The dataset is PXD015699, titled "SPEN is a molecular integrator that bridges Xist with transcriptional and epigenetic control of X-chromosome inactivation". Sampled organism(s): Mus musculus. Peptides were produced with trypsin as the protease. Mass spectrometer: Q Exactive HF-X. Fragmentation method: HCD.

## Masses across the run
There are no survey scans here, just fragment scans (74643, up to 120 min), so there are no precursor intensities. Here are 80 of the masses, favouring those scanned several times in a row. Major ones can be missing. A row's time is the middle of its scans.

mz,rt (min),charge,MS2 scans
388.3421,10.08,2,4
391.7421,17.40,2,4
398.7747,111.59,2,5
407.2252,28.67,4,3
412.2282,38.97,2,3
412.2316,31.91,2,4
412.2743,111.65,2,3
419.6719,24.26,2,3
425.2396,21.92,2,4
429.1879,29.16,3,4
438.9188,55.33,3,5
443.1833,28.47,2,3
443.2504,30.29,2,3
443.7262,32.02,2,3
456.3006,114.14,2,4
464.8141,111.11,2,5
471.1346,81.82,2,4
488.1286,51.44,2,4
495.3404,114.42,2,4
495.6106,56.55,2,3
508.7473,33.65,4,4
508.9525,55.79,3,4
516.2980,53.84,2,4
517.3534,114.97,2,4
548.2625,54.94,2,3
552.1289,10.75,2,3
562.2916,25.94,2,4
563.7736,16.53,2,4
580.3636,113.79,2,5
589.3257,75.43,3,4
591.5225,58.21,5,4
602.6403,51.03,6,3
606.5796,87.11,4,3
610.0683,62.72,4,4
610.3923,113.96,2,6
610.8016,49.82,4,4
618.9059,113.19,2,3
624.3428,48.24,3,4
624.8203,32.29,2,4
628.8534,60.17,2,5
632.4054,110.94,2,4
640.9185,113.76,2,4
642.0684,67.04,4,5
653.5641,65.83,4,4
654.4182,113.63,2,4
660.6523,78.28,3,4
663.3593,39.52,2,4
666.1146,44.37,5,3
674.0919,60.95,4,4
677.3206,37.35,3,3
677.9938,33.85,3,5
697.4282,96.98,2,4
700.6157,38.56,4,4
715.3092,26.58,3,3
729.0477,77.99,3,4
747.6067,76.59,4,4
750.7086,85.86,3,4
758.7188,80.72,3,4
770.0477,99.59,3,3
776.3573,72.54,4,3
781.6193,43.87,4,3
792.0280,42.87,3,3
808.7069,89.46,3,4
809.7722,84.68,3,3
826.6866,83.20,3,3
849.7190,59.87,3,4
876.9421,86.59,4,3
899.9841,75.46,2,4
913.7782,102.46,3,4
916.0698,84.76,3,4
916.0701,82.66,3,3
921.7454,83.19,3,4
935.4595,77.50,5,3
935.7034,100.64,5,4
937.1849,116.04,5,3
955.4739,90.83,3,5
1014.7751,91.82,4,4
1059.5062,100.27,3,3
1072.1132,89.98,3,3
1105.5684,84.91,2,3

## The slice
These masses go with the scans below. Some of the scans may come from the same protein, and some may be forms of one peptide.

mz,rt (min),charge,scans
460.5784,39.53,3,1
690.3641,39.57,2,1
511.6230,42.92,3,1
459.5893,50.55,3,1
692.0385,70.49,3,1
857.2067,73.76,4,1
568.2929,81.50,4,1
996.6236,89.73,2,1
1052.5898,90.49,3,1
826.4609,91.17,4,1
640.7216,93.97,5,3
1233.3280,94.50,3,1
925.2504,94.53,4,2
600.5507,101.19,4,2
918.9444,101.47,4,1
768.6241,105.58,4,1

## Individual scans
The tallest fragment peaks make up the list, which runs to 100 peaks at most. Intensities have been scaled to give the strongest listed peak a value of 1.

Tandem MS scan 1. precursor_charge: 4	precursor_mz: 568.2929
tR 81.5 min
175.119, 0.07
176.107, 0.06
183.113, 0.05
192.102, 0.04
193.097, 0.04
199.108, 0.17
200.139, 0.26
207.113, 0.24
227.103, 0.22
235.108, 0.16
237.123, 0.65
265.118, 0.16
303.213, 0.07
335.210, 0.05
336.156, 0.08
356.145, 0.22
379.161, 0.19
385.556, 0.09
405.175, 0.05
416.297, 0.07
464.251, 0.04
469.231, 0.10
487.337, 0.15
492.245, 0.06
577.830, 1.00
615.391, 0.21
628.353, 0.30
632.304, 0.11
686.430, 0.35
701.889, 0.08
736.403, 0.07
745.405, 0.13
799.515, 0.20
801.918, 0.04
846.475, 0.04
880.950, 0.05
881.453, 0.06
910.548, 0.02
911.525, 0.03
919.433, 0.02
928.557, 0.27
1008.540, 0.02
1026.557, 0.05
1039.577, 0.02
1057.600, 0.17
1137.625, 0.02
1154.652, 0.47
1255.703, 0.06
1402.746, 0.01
Peptide matches: {"TYNISAMSFTPEELAQALRK": "near certain"}
Source protein: L-threonine 3-dehydrogenase, mitochondrial (Tdh, Q8K3F7)
Peak annotations: 303.213 (y(2)); 416.297 (y(3)); 487.337 (y(4)); 615.391 (y(5)); 686.430 (y(6)); 799.515 (y(7)); 928.557 (y(8)); 1057.600 (y(9)); 1154.652 (y(10)); 577.830 (y(10)²⁺); 385.556 (y(10)³⁺); 1255.703 (y(11)); 628.353 (y(11)²⁺); 701.889 (y(12)²⁺); 745.405 (y(13)²⁺); 265.118 (b(2)); 379.161 (b(3)); 492.245 (b(4)); 200.139 (y(3)-NH3²⁺); 910.548 (y(8)-H2O); 911.525 (y(8)-NH3); 1137.625 (y(10)-NH3); 736.403 (y(13)-H2O²⁺); 801.918 (y(14)-H2O²⁺); 880.950 (y(16)-H2O²⁺); 881.453 (y(16)-NH3²⁺); 632.304 (b(6)-H2O); 237.123 (a(2)); 464.251 (a(4)); 199.108 (TP internal); 207.113 (SF-CO internal); 227.103 (PE internal); 235.108 (SF internal); 336.156 (SFT internal); 356.145 (PEE internal); 469.231 (PEEL internal)

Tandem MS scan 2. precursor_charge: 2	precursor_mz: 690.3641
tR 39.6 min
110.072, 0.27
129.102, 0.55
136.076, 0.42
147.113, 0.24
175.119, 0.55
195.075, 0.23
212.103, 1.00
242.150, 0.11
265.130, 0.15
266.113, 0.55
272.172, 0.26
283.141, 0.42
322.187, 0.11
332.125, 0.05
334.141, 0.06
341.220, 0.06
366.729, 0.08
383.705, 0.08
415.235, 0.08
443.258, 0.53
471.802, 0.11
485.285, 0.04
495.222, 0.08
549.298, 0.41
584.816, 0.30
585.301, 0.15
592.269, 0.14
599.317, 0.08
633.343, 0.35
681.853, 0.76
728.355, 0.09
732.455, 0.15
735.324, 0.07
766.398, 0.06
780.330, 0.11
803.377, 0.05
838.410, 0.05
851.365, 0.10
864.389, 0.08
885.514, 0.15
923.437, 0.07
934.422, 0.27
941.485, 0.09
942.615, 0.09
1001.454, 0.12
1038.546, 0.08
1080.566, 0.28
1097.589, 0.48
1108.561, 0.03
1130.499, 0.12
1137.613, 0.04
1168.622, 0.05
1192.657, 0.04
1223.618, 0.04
Peptide matches: {"NPAPDLCIQRPR": "near certain"}
Source protein: L-threonine 3-dehydrogenase, mitochondrial (Tdh, Q8K3F7)
Peak annotations: 175.119 (y(1)); 272.172 (y(2)); 885.514 (y(7)); 443.258 (y(7)²⁺); 1097.589 (y(9)); 549.298 (y(9)²⁺); 1168.622 (y(10)); 584.816 (y(10)²⁺); 633.343 (y(11)²⁺); 212.103 (b(2)); 283.141 (b(3)); 495.222 (b(5)); 1108.561 (b(10)); 1080.566 (y(9)-NH3); 195.075 (b(2)-NH3); 265.130 (b(3)-H2O); 266.113 (b(3)-NH3); 681.853 (p-NH3²⁺); 242.150 (IQ internal); 332.125 (DLC internal)
Likely also present: RDLDVEGTDEPIFGKKPR, 3+, precursor 691.36. Ions: 599.317 (b(5)); 728.355 (b(6)); 732.455 (y(6)); 1001.454 (b(9)); 1130.499 (b(10))

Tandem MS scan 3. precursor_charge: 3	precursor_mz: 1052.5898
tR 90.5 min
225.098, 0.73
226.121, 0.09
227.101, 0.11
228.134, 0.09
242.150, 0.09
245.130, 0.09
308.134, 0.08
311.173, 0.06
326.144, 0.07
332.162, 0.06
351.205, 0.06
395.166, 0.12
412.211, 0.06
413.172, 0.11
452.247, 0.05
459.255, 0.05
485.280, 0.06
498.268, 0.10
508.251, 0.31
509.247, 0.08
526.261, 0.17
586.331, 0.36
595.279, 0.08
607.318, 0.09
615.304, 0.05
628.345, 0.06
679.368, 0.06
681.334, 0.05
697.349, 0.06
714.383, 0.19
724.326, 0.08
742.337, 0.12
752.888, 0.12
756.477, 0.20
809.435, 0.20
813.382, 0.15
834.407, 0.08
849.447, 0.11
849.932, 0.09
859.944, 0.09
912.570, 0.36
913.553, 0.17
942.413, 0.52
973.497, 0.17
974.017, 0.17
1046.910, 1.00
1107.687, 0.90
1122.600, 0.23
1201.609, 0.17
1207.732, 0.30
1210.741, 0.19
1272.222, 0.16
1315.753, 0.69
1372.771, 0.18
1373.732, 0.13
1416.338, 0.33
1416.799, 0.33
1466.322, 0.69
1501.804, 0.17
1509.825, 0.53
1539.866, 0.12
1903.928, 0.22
Peptide matches: {"HSTSISEAEPPRVLITGGLGQLGVGLANLLR": "near certain"}
Source protein: L-threonine 3-dehydrogenase, mitochondrial (Tdh, Q8K3F7)
Peak annotations: 756.477 (y(7)); 912.570 (y(9)); 1210.741 (y(12)); 1107.687 (y(22)²⁺); 1207.732 (y(24)²⁺); 1272.222 (y(25)²⁺); 1315.753 (y(26)²⁺); 1466.322 (y(29)²⁺); 1509.825 (y(30)²⁺); 225.098 (b(2)); 326.144 (b(3)); 413.172 (b(4)); 526.261 (b(5)); 742.337 (b(7)); 813.382 (b(8)); 942.413 (b(9)); 752.888 (b(14)²⁺); 809.435 (b(15)²⁺); 859.944 (b(16)²⁺); 1122.600 (b(22)²⁺); 308.134 (b(3)-H2O); 395.166 (b(4)-H2O); 508.251 (b(5)-H2O); 595.279 (b(6)-H2O); 724.326 (b(7)-H2O); 498.268 (a(5)); 1046.910 (p-NH3³⁺); 227.101 (EP internal); 228.134 (NL internal); 242.150 (QL internal)

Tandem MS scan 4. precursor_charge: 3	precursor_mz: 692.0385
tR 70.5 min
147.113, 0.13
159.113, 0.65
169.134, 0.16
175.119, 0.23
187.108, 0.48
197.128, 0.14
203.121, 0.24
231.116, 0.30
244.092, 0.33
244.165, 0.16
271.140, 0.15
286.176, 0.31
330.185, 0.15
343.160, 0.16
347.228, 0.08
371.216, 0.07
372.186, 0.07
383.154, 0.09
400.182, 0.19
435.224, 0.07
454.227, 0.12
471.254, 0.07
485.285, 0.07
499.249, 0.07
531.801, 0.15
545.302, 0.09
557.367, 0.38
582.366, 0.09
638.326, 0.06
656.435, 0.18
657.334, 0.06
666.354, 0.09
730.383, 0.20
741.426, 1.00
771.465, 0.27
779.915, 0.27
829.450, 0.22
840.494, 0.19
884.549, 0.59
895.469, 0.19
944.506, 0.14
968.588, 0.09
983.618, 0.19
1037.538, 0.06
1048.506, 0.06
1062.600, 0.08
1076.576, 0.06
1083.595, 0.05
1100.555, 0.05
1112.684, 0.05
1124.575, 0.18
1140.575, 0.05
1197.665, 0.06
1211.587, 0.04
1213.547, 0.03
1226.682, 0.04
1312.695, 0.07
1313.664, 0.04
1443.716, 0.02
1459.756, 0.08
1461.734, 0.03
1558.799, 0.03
Peptide matches: {"SVVMVVFDNDKVPVEQLR": "near certain"}
Source protein: Grainyhead-like protein 3 homolog (Grhl3, Q5FWH3)
Peak annotations: 175.119 (y(1)); 545.302 (y(4)); 741.426 (y(6)); 371.216 (y(6)²⁺); 840.494 (y(7)); 968.588 (y(8)); 1197.665 (y(10)); 1312.695 (y(11)); 1459.756 (y(12)); 730.383 (y(12)²⁺); 779.915 (y(13)²⁺); 829.450 (y(14)²⁺); 944.506 (y(16)²⁺); 187.108 (b(2)); 286.176 (b(3)); 159.113 (a(2)); 169.134 (VP-CO internal); 197.128 (VP internal); 203.121 (VM-CO internal); 231.116 (VM internal); 330.185 (VVM internal); 454.227 (PVEQ internal)
Likely also present: GVNEVLDVPLTVK, 2+, precursor 691.90. Ions: 147.113 (y(1)); 271.140 (b(3)); 347.228 (y(3)); 400.182 (b(4)); 499.249 (b(5)); 557.367 (y(5)); 656.435 (y(6)); 771.465 (y(7)); 884.549 (y(8)); 983.618 (y(9))

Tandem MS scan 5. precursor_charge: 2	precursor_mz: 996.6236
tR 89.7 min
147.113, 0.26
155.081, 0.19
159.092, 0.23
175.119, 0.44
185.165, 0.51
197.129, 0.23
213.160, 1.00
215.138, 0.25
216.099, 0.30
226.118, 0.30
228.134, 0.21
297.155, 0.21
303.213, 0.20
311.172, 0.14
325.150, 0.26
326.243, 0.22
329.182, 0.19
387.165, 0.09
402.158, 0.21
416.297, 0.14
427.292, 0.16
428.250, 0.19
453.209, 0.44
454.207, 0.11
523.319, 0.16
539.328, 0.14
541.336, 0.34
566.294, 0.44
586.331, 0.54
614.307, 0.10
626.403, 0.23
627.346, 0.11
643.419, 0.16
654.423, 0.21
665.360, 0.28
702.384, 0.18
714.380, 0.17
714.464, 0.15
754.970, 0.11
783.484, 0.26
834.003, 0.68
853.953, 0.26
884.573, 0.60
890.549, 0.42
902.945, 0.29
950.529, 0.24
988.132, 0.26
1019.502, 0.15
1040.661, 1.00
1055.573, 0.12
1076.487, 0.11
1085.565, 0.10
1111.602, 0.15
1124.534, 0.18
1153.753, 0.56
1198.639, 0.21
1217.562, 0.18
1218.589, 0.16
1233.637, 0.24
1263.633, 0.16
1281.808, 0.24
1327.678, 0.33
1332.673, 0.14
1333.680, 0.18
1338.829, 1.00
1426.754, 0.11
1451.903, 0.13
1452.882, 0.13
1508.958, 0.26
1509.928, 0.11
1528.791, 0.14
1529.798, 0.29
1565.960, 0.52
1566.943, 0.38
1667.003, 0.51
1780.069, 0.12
Peptide matches: {"VLITGGLGQLGVGLANLLRK": "near certain"}
Source protein: L-threonine 3-dehydrogenase, mitochondrial (Tdh, Q8K3F7)
Peak annotations: 147.113 (y(1)); 303.213 (y(2)); 416.297 (y(3)); 643.419 (y(5)); 714.464 (y(6)); 884.573 (y(8)); 1040.661 (y(10)); 1153.753 (y(11)); 1281.808 (y(12)); 1338.829 (y(13)); 1451.903 (y(14)); 754.970 (y(15)²⁺); 1565.960 (y(16)); 783.484 (y(16)²⁺); 1667.003 (y(17)); 834.003 (y(17)²⁺); 1780.069 (y(18)); 890.549 (y(18)²⁺); 213.160 (b(2)); 326.243 (b(3)); 427.292 (b(4)); 541.336 (b(6)); 654.423 (b(7)); 626.403 (y(5)-NH3); 523.319 (b(6)-H2O); 185.165 (a(2)); 197.129 (IT-H2O internal); 215.138 (IT internal); 216.099 (TGG internal); 228.134 (NL internal); 329.182 (ITGG internal)

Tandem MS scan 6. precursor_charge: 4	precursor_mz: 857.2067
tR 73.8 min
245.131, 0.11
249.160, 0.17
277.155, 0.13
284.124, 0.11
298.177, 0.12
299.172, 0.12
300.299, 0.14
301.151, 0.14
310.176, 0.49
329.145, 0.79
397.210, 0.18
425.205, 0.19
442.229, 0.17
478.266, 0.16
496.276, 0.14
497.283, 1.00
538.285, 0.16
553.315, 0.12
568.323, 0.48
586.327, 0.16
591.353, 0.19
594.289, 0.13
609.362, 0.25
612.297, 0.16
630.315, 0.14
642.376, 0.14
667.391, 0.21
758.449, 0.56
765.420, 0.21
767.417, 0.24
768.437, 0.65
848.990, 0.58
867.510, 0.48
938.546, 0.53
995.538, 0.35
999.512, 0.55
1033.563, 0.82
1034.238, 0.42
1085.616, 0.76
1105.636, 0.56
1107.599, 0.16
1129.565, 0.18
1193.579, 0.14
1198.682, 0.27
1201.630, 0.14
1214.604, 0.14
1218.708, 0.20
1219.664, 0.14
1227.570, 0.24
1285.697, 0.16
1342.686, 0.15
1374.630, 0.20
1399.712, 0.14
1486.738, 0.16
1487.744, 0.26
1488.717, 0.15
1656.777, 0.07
Peptide matches: {"DNVILSDIRKPPAHVFHSGPFVYANILDYK": "very likely"}
Source protein: L-threonine 3-dehydrogenase, mitochondrial (Tdh, Q8K3F7)
Peak annotations: 310.176 (y(2)); 425.205 (y(3)); 538.285 (y(4)); 765.420 (y(6)); 999.512 (y(8)); 1342.686 (y(11)); 1399.712 (y(12)); 1486.738 (y(13)); 995.538 (y(26)³⁺); 329.145 (b(3)); 442.229 (b(4)); 1033.563 (b(19)-H2O²⁺); 301.151 (a(3)); 299.172 (ANI internal); 1487.744 (y(13) iso1)

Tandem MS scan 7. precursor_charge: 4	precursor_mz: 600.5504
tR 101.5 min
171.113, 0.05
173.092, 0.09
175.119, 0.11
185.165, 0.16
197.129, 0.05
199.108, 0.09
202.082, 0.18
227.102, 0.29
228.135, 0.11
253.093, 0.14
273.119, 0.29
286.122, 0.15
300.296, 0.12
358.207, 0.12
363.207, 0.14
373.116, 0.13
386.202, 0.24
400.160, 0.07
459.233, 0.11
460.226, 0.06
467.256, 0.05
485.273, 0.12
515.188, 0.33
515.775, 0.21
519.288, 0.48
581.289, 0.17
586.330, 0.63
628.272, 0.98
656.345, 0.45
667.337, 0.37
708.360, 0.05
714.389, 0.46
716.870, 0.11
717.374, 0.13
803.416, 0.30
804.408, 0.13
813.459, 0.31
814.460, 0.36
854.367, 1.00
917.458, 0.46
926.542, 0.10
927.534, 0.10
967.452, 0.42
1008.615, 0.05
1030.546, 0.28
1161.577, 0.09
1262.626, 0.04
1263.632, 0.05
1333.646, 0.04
Peptide matches: {"HDFDLPELVATMLNFHGVSTR": "near certain"}
Source protein: L-threonine 3-dehydrogenase, mitochondrial (Tdh, Q8K3F7)
Peak annotations: 175.119 (y(1)); 519.288 (y(5)); 656.345 (y(6)); 803.416 (y(7)); 917.458 (y(8)); 459.233 (y(8)²⁺); 1030.546 (y(9)); 515.775 (y(9)²⁺); 1161.577 (y(10)); 581.289 (y(10)²⁺); 1262.626 (y(11)); 667.337 (y(12)²⁺); 716.870 (y(13)²⁺); 253.093 (b(2)); 400.160 (b(3)); 515.188 (b(4)); 628.272 (b(5)); 854.367 (b(7)); 967.452 (b(8)); 708.360 (y(13)-NH3²⁺); 171.113 (VA internal); 173.092 (AT internal); 199.108 (PE-CO internal); 227.102 (PE internal); 228.135 (LN internal); 717.374 (y(13)²⁺ iso1); 1263.632 (y(11) iso1)

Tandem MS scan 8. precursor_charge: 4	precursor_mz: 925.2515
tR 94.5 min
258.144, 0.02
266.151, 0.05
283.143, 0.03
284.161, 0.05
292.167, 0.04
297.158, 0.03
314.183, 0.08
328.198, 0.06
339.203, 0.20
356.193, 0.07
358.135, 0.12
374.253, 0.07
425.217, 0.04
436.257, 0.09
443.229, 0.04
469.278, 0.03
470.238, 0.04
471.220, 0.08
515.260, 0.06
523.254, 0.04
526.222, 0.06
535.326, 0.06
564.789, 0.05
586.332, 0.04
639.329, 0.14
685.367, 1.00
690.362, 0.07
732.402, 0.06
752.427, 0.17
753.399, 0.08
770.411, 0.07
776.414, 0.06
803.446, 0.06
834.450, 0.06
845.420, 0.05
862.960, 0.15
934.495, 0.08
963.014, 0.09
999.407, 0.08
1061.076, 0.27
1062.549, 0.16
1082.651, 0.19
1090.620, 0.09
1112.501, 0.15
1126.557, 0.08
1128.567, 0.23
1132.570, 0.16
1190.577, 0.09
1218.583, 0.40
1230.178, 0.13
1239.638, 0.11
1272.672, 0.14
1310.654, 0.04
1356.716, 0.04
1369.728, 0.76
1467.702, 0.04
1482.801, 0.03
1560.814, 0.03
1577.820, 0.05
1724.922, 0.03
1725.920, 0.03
Peptide matches: {"NNEISVIQNGGIPQLPVSLGGGAIPPLGAMASGVDKAR": "very likely"}
Source protein: Sal-like protein 3 (Sall3, Q62255)
Peak annotations: 374.253 (y(3)); 732.402 (y(7)); 803.446 (y(8)); 934.495 (y(9)); 1062.549 (y(11)); 1272.672 (y(13)); 1369.728 (y(14)); 685.367 (y(14)²⁺); 1482.801 (y(15)); 834.450 (y(18)²⁺); 1724.922 (y(19)); 862.960 (y(19)²⁺); 963.014 (y(21)²⁺); 1061.076 (y(23)²⁺); 1230.178 (y(26)²⁺); 358.135 (b(3)); 471.220 (b(4)); 770.411 (b(7)); 1126.557 (b(11)); 1239.638 (b(12)); 1577.820 (b(15)); 314.183 (y(6)-H2O²⁺); 523.254 (y(11)-NH3²⁺); 1560.814 (b(15)-NH3); 443.229 (a(4)); 258.144 (SLG internal); 266.151 (PVS-H2O internal); 284.161 (PVS internal); 339.203 (IPQ internal); 356.193 (IQN internal); 436.257 (PQLP internal); 535.326 (PQLPV internal); 1725.920 (y(19) iso1)

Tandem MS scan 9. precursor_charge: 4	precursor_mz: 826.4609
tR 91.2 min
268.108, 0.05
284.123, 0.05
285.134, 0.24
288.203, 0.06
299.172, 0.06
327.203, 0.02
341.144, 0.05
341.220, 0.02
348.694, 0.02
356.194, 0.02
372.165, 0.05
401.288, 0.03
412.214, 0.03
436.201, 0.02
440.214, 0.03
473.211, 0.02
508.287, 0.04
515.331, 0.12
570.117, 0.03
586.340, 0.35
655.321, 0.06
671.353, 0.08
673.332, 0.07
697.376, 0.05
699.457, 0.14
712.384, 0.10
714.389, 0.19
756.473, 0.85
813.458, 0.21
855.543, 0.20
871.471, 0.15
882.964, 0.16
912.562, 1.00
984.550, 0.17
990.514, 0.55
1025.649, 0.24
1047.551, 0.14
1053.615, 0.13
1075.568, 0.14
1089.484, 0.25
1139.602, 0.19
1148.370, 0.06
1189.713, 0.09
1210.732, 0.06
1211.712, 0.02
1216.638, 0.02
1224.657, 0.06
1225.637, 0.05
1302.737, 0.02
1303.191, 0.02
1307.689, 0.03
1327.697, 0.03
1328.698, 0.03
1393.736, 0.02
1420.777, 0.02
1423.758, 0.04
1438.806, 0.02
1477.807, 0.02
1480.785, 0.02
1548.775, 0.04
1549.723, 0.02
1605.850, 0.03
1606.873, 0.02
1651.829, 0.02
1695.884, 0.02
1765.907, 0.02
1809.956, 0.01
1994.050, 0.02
Against scan 3, the neutral mass is about 147.07 Da heavier. Recurring here: that scan's y(7), y(9) and y(12). Moved by the same mass, divided by the ion's charge: that scan's b(2) to 372.165 (b(3) here), b(3) to 473.211 (b(4) here), b(5) to 673.332 (b(6) here), b(9) to 1089.484 (b(10) here), b(15)²⁺ to 882.964 (b(16)²⁺ here).
Peptide matches: {"FHSTSISEAEPPRVLITGGLGQLGVGLANLLR": "near certain"}
Source protein: L-threonine 3-dehydrogenase, mitochondrial (Tdh, Q8K3F7)
Peak annotations: 288.203 (y(2)); 401.288 (y(3)); 515.331 (y(4)); 699.457 (y(6)); 756.473 (y(7)); 855.543 (y(8)); 912.562 (y(9)); 1025.649 (y(10)); 1210.732 (y(12)); 285.134 (b(2)); 372.165 (b(3)); 473.211 (b(4)); 673.332 (b(6)); 1089.484 (b(10)); 1651.829 (b(15)); 882.964 (b(16)²⁺); 990.514 (b(19)²⁺); 1075.568 (b(21)²⁺); 1139.602 (b(22)²⁺); 1224.657 (b(24)²⁺); 655.321 (b(6)-H2O); 436.201 (b(8)-H2O²⁺); 299.172 (LGQ internal); 327.203 (LGVG internal); 341.220 (NLL internal); 356.194 (GLGQ internal)

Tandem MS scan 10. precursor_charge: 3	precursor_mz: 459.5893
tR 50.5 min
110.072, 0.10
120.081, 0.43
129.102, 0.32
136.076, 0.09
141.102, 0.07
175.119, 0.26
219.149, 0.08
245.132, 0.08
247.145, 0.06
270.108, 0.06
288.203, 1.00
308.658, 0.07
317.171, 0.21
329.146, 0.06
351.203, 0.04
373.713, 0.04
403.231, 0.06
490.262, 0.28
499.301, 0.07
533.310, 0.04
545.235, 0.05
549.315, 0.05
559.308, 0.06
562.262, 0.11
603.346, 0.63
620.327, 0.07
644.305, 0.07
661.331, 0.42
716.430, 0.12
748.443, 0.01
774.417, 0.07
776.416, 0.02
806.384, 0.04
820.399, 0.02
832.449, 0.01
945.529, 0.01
Peptide matches: {"FGKDNVILSDIR": "near certain"}
Source protein: L-threonine 3-dehydrogenase, mitochondrial (Tdh, Q8K3F7)
Peak annotations: 175.119 (y(1)); 288.203 (y(2)); 403.231 (y(3)); 490.262 (y(4)); 603.346 (y(5)); 716.430 (y(6)); 562.262 (b(5)); 661.331 (b(6)); 774.417 (b(7)); 545.235 (b(5)-NH3); 644.305 (b(6)-NH3); 329.146 (DNV internal); 120.081 (imm F)

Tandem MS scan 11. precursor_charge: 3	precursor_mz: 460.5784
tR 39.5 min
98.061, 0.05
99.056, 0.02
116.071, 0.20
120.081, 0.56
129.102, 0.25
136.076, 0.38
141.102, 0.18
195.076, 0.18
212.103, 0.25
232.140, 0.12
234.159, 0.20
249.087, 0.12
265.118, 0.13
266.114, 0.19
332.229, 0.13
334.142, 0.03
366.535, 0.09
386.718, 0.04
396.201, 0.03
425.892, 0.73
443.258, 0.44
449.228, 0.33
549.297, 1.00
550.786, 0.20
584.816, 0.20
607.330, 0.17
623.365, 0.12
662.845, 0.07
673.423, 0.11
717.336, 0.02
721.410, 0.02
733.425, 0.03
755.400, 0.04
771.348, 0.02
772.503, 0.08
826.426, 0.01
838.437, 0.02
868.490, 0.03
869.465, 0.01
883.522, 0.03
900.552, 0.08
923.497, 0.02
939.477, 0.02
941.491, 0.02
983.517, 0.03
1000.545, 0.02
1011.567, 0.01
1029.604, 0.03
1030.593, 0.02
The same neutral mass as scan 2, at another charge and at about the same time. The peaks in common include that scan's b(2), y(7)²⁺, y(9)²⁺ and y(10)²⁺.
Peptide matches: {"NPAPDLCIQRPR": "very likely"}
Source protein: L-threonine 3-dehydrogenase, mitochondrial (Tdh, Q8K3F7)
Peak annotations: 386.718 (y(6)²⁺); 443.258 (y(7)²⁺); 1000.545 (y(8)); 549.297 (y(9)²⁺); 366.535 (y(9)³⁺); 584.816 (y(10)²⁺); 212.103 (b(2)); 755.400 (y(6)-NH3); 868.490 (y(7)-NH3); 983.517 (y(8)-NH3); 195.076 (b(2)-NH3); 266.114 (b(3)-NH3)

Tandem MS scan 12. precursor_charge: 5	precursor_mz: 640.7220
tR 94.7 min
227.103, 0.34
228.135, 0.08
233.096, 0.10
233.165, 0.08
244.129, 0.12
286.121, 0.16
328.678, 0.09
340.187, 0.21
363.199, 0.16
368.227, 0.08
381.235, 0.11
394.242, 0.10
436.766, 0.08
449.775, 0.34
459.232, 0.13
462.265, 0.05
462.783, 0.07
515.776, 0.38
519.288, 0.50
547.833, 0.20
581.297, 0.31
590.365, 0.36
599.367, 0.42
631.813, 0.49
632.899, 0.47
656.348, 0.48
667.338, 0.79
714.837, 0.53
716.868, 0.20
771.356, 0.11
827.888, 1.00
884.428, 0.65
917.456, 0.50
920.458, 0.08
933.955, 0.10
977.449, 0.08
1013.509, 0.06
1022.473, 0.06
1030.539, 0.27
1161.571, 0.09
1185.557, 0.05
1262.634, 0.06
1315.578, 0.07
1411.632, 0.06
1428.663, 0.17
Compared with scan 7, this peptide measures about 800.40 Da heavier. Shared peaks include scan 7's y(8)²⁺, y(9), y(9)²⁺, y(10), y(10)²⁺, y(11), y(12)²⁺ and y(13)²⁺. Moved by the same mass: that scan's b(4) to 1315.578 (b(10) here), b(5) to 1428.663 (b(11) here).
Peptide matches: {"KDWGWKHDFDLPELVATMLNFHGVSTR": "near certain"}
Source protein: L-threonine 3-dehydrogenase, mitochondrial (Tdh, Q8K3F7)
Peak annotations: 363.199 (y(3)); 462.265 (y(4)); 519.288 (y(5)); 656.348 (y(6)); 328.678 (y(6)²⁺); 917.456 (y(8)); 459.232 (y(8)²⁺); 1030.539 (y(9)); 515.776 (y(9)²⁺); 1161.571 (y(10)); 581.297 (y(10)²⁺); 1262.634 (y(11)); 631.813 (y(11)²⁺); 667.338 (y(12)²⁺); 716.868 (y(13)²⁺); 244.129 (b(2)); 1315.578 (b(10)); 1428.663 (b(11)); 714.837 (b(11)²⁺); 827.888 (b(13)²⁺); 884.428 (b(14)²⁺); 933.955 (b(15)²⁺); 1013.509 (y(9)-NH3); 227.103 (b(2)-NH3); 920.458 (b(7)-H2O); 1411.632 (b(11)-NH3); 228.135 (LN internal); 233.096 (TM internal); 340.187 (LPE internal)

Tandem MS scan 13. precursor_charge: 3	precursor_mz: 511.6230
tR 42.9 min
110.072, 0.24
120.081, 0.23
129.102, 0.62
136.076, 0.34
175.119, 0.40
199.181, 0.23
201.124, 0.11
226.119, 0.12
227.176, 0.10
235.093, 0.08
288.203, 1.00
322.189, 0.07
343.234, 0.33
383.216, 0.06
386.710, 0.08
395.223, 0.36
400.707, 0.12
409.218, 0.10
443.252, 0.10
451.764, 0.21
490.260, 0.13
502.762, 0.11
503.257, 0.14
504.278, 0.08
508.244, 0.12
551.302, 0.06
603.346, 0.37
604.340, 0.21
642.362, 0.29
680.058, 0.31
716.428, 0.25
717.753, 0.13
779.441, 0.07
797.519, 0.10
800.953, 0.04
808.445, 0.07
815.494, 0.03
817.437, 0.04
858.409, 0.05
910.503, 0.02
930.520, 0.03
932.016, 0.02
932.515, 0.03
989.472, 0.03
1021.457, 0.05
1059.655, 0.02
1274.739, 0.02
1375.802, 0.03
Relative to scan 10, the neutral mass is about 156.10 Da heavier. Recurring here: that scan's y(1), y(2), y(4), y(5) and y(6). Moved by the same mass: that scan's b(6) to 817.437 (b(7) here), b(7) to 930.520 (b(8) here).
Peptide matches: {"RFGKDNVILSDIR": "near certain"}
Source protein: L-threonine 3-dehydrogenase, mitochondrial (Tdh, Q8K3F7)
Peak annotations: 175.119 (y(1)); 288.203 (y(2)); 490.260 (y(4)); 603.346 (y(5)); 716.428 (y(6)); 815.494 (y(7)); 817.437 (b(7)); 409.218 (b(7)²⁺); 930.520 (b(8)); 400.707 (b(7)-NH3²⁺); 120.081 (imm F)

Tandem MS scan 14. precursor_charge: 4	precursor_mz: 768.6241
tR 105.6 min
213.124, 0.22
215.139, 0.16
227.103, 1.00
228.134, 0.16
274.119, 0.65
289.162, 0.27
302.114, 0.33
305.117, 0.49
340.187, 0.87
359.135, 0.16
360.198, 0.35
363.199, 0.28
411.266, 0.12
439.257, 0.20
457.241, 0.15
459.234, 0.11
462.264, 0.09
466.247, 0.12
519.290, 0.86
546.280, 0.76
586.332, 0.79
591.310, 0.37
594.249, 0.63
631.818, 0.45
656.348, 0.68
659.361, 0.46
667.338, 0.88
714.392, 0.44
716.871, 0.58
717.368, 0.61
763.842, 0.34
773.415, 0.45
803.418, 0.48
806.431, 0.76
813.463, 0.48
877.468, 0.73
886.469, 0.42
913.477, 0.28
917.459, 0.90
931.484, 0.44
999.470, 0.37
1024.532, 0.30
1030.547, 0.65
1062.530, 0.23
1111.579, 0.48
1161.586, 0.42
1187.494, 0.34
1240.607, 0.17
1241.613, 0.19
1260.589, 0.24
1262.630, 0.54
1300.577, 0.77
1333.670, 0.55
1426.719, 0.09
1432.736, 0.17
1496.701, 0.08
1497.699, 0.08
Against scan 12, the neutral mass is about 128.11 Da lighter. Shared peaks include scan 12's y(8), y(8)²⁺, y(9), y(10), y(11), y(11)²⁺, y(12)²⁺ and y(13)²⁺. Shifted by that mass, divided by the ion's charge: that scan's b(10) to 1187.494 (b(9) here), b(11) to 1300.577 (b(10) here), b(13)²⁺ to 763.842 (b(12)²⁺ here).
Peptide matches: {"DWGWKHDFDLPELVATMLNFHGVSTR": "near certain"}
Source protein: L-threonine 3-dehydrogenase, mitochondrial (Tdh, Q8K3F7)
Peak annotations: 363.199 (y(3)); 462.264 (y(4)); 519.290 (y(5)); 656.348 (y(6)); 803.418 (y(7)); 917.459 (y(8)); 459.234 (y(8)²⁺); 1030.547 (y(9)); 1161.586 (y(10)); 1262.630 (y(11)); 631.818 (y(11)²⁺); 1333.670 (y(12)); 667.338 (y(12)²⁺); 1432.736 (y(13)); 716.871 (y(13)²⁺); 773.415 (y(14)²⁺); 886.469 (y(16)²⁺); 591.310 (y(16)³⁺); 302.114 (b(2)); 359.135 (b(3)); 1187.494 (b(9)); 594.249 (b(9)²⁺); 1300.577 (b(10)); 763.842 (b(12)²⁺); 274.119 (a(2)); 227.103 (PE internal); 228.134 (LN internal); 340.187 (LPE internal); 439.257 (PELV internal); 717.368 (y(13)²⁺ iso1)

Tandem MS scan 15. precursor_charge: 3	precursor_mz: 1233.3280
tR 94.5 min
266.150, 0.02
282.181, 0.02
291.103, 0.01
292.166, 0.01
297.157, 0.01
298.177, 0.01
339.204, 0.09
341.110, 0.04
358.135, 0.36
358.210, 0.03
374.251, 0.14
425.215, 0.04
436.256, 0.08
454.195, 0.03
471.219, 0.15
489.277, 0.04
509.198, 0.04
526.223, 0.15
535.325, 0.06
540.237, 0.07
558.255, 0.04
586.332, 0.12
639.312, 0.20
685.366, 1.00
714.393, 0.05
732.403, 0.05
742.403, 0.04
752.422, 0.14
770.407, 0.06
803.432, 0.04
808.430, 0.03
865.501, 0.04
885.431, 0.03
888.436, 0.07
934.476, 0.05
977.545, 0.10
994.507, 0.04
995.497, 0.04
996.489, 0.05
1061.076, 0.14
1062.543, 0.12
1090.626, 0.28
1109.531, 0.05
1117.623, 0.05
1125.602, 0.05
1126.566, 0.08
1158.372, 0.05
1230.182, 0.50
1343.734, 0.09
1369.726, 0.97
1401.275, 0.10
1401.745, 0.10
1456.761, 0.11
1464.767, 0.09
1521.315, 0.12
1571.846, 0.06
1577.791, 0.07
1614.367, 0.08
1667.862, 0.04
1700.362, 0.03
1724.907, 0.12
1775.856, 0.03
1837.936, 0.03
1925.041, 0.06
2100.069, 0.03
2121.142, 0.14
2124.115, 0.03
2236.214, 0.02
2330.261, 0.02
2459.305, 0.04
Same neutral mass as scan 8, in a different charge state and at about the same time. Shared peaks include that scan's y(8), y(9), y(11), y(14), y(14)²⁺, y(19), y(23)²⁺ and y(26)²⁺.
Peptide matches: {"NNEISVIQNGGIPQLPVSLGGGAIPPLGAMASGVDKAR": "near certain"}
Source protein: Sal-like protein 3 (Sall3, Q62255)
Peak annotations: 374.251 (y(3)); 489.277 (y(4)); 732.403 (y(7)); 803.432 (y(8)); 934.476 (y(9)); 1062.543 (y(11)); 1369.726 (y(14)); 685.366 (y(14)²⁺); 1667.862 (y(18)); 1724.907 (y(19)); 1925.041 (y(21)); 2121.142 (y(23)); 1061.076 (y(23)²⁺); 1117.623 (y(24)²⁺); 2459.305 (y(26)); 1230.182 (y(26)²⁺); 1343.734 (y(29)²⁺); 1521.315 (y(32)²⁺); 1614.367 (y(34)²⁺); 358.135 (b(3)); 471.219 (b(4)); 558.255 (b(5)); 770.407 (b(7)); 1126.566 (b(11)); 1464.767 (b(14)); 714.393 (y(7)-H2O); 341.110 (b(3)-NH3); 454.195 (b(4)-NH3); 540.237 (b(5)-H2O); 639.312 (b(6)-H2O); 994.507 (b(9)-H2O); 995.497 (b(9)-NH3); 1109.531 (b(11)-NH3); 742.403 (a(7)); 282.181 (AIP internal); 339.204 (IPQ internal); 436.256 (PQLP internal); 535.325 (PQLPV internal)

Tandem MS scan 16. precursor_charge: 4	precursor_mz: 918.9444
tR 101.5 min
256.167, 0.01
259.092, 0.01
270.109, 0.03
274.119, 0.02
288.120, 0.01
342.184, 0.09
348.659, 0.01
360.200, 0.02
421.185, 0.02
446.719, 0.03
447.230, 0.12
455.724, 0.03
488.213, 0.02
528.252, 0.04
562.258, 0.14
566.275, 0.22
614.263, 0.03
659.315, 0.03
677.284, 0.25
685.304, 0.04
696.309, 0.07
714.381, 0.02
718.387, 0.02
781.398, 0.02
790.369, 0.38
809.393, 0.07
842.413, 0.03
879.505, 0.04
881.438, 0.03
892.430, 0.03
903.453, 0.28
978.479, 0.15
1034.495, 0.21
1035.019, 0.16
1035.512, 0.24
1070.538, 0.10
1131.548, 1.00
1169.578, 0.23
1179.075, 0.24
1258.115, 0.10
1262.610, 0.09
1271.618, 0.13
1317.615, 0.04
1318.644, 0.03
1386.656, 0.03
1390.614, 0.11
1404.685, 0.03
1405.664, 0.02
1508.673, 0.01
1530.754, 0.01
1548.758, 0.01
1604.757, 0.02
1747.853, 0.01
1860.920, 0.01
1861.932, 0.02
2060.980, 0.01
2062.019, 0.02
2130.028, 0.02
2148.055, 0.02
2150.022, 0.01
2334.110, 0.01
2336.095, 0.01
Peptide matches: {"HAPDFQITYCVDPLRQAIAESWPMILDDSNAR": "near certain"}
Source protein: L-threonine 3-dehydrogenase, mitochondrial (Tdh, Q8K3F7)
Peak annotations: 360.200 (y(3)); 447.230 (y(4)); 562.258 (y(5)); 677.284 (y(6)); 790.369 (y(7)); 903.453 (y(8)); 1034.495 (y(9)); 1131.548 (y(10)); 566.275 (y(10)²⁺); 1317.615 (y(11)); 659.315 (y(11)²⁺); 1604.757 (y(14)); 421.185 (b(4)); 696.309 (b(6)); 348.659 (b(6)²⁺); 809.393 (b(7)); 455.724 (b(8)²⁺); 1390.614 (b(12)); 978.479 (b(17)²⁺); 1035.019 (b(18)²⁺); 1070.538 (b(19)²⁺); 1271.618 (b(22)²⁺); 1386.656 (y(12)-H2O); 892.430 (b(8)-H2O); 446.719 (b(8)-H2O²⁺); 528.252 (b(9)-H2O²⁺); 1169.578 (b(21)-H2O²⁺); 1262.610 (b(22)-H2O²⁺); 781.398 (a(7)); 256.167 (AIA internal); 270.109 (AES-H2O internal); 274.119 (SW internal); 288.120 (AES internal); 342.184 (PMI internal); 488.213 (PDFQ internal); 1035.512 (b(18)²⁺ iso1)

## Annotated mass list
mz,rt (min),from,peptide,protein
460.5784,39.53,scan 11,NPAPDLCIQRPR,Tdh
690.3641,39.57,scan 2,NPAPDLCIQRPR,Tdh
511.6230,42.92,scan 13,RFGKDNVILSDIR,Tdh
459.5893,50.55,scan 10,FGKDNVILSDIR,Tdh
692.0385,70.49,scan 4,SVVMVVFDNDKVPVEQLR,Grhl3
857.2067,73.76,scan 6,DNVILSDIRKPPAHVFHSGPFVYANILDYK,Tdh
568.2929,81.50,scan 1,TYNISAMSFTPEELAQALRK,Tdh
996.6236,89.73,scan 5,VLITGGLGQLGVGLANLLRK,Tdh
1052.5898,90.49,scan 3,HSTSISEAEPPRVLITGGLGQLGVGLANLLR,Tdh
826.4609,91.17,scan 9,FHSTSISEAEPPRVLITGGLGQLGVGLANLLR,Tdh
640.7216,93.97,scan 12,KDWGWKHDFDLPELVATMLNFHGVSTR,Tdh
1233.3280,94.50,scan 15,NNEISVIQNGGIPQLPVSLGGGAIPPLGAMASGVDKAR,Sall3
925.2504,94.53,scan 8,NNEISVIQNGGIPQLPVSLGGGAIPPLGAMASGVDKAR,Sall3
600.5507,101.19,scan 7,HDFDLPELVATMLNFHGVSTR,Tdh
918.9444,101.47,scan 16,HAPDFQITYCVDPLRQAIAESWPMILDDSNAR,Tdh
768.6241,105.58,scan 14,DWGWKHDFDLPELVATMLNFHGVSTR,Tdh

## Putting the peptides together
- Scans 1, 2, 3, 5, 6, 7, 9, 10, 11, 12, 13, 14 and 16: 12 peptides of L-threonine 3-dehydrogenase, mitochondrial (Tdh, Q8K3F7). These scans cover residues 45-111, 181-192 and 290-368 of its 373 residues.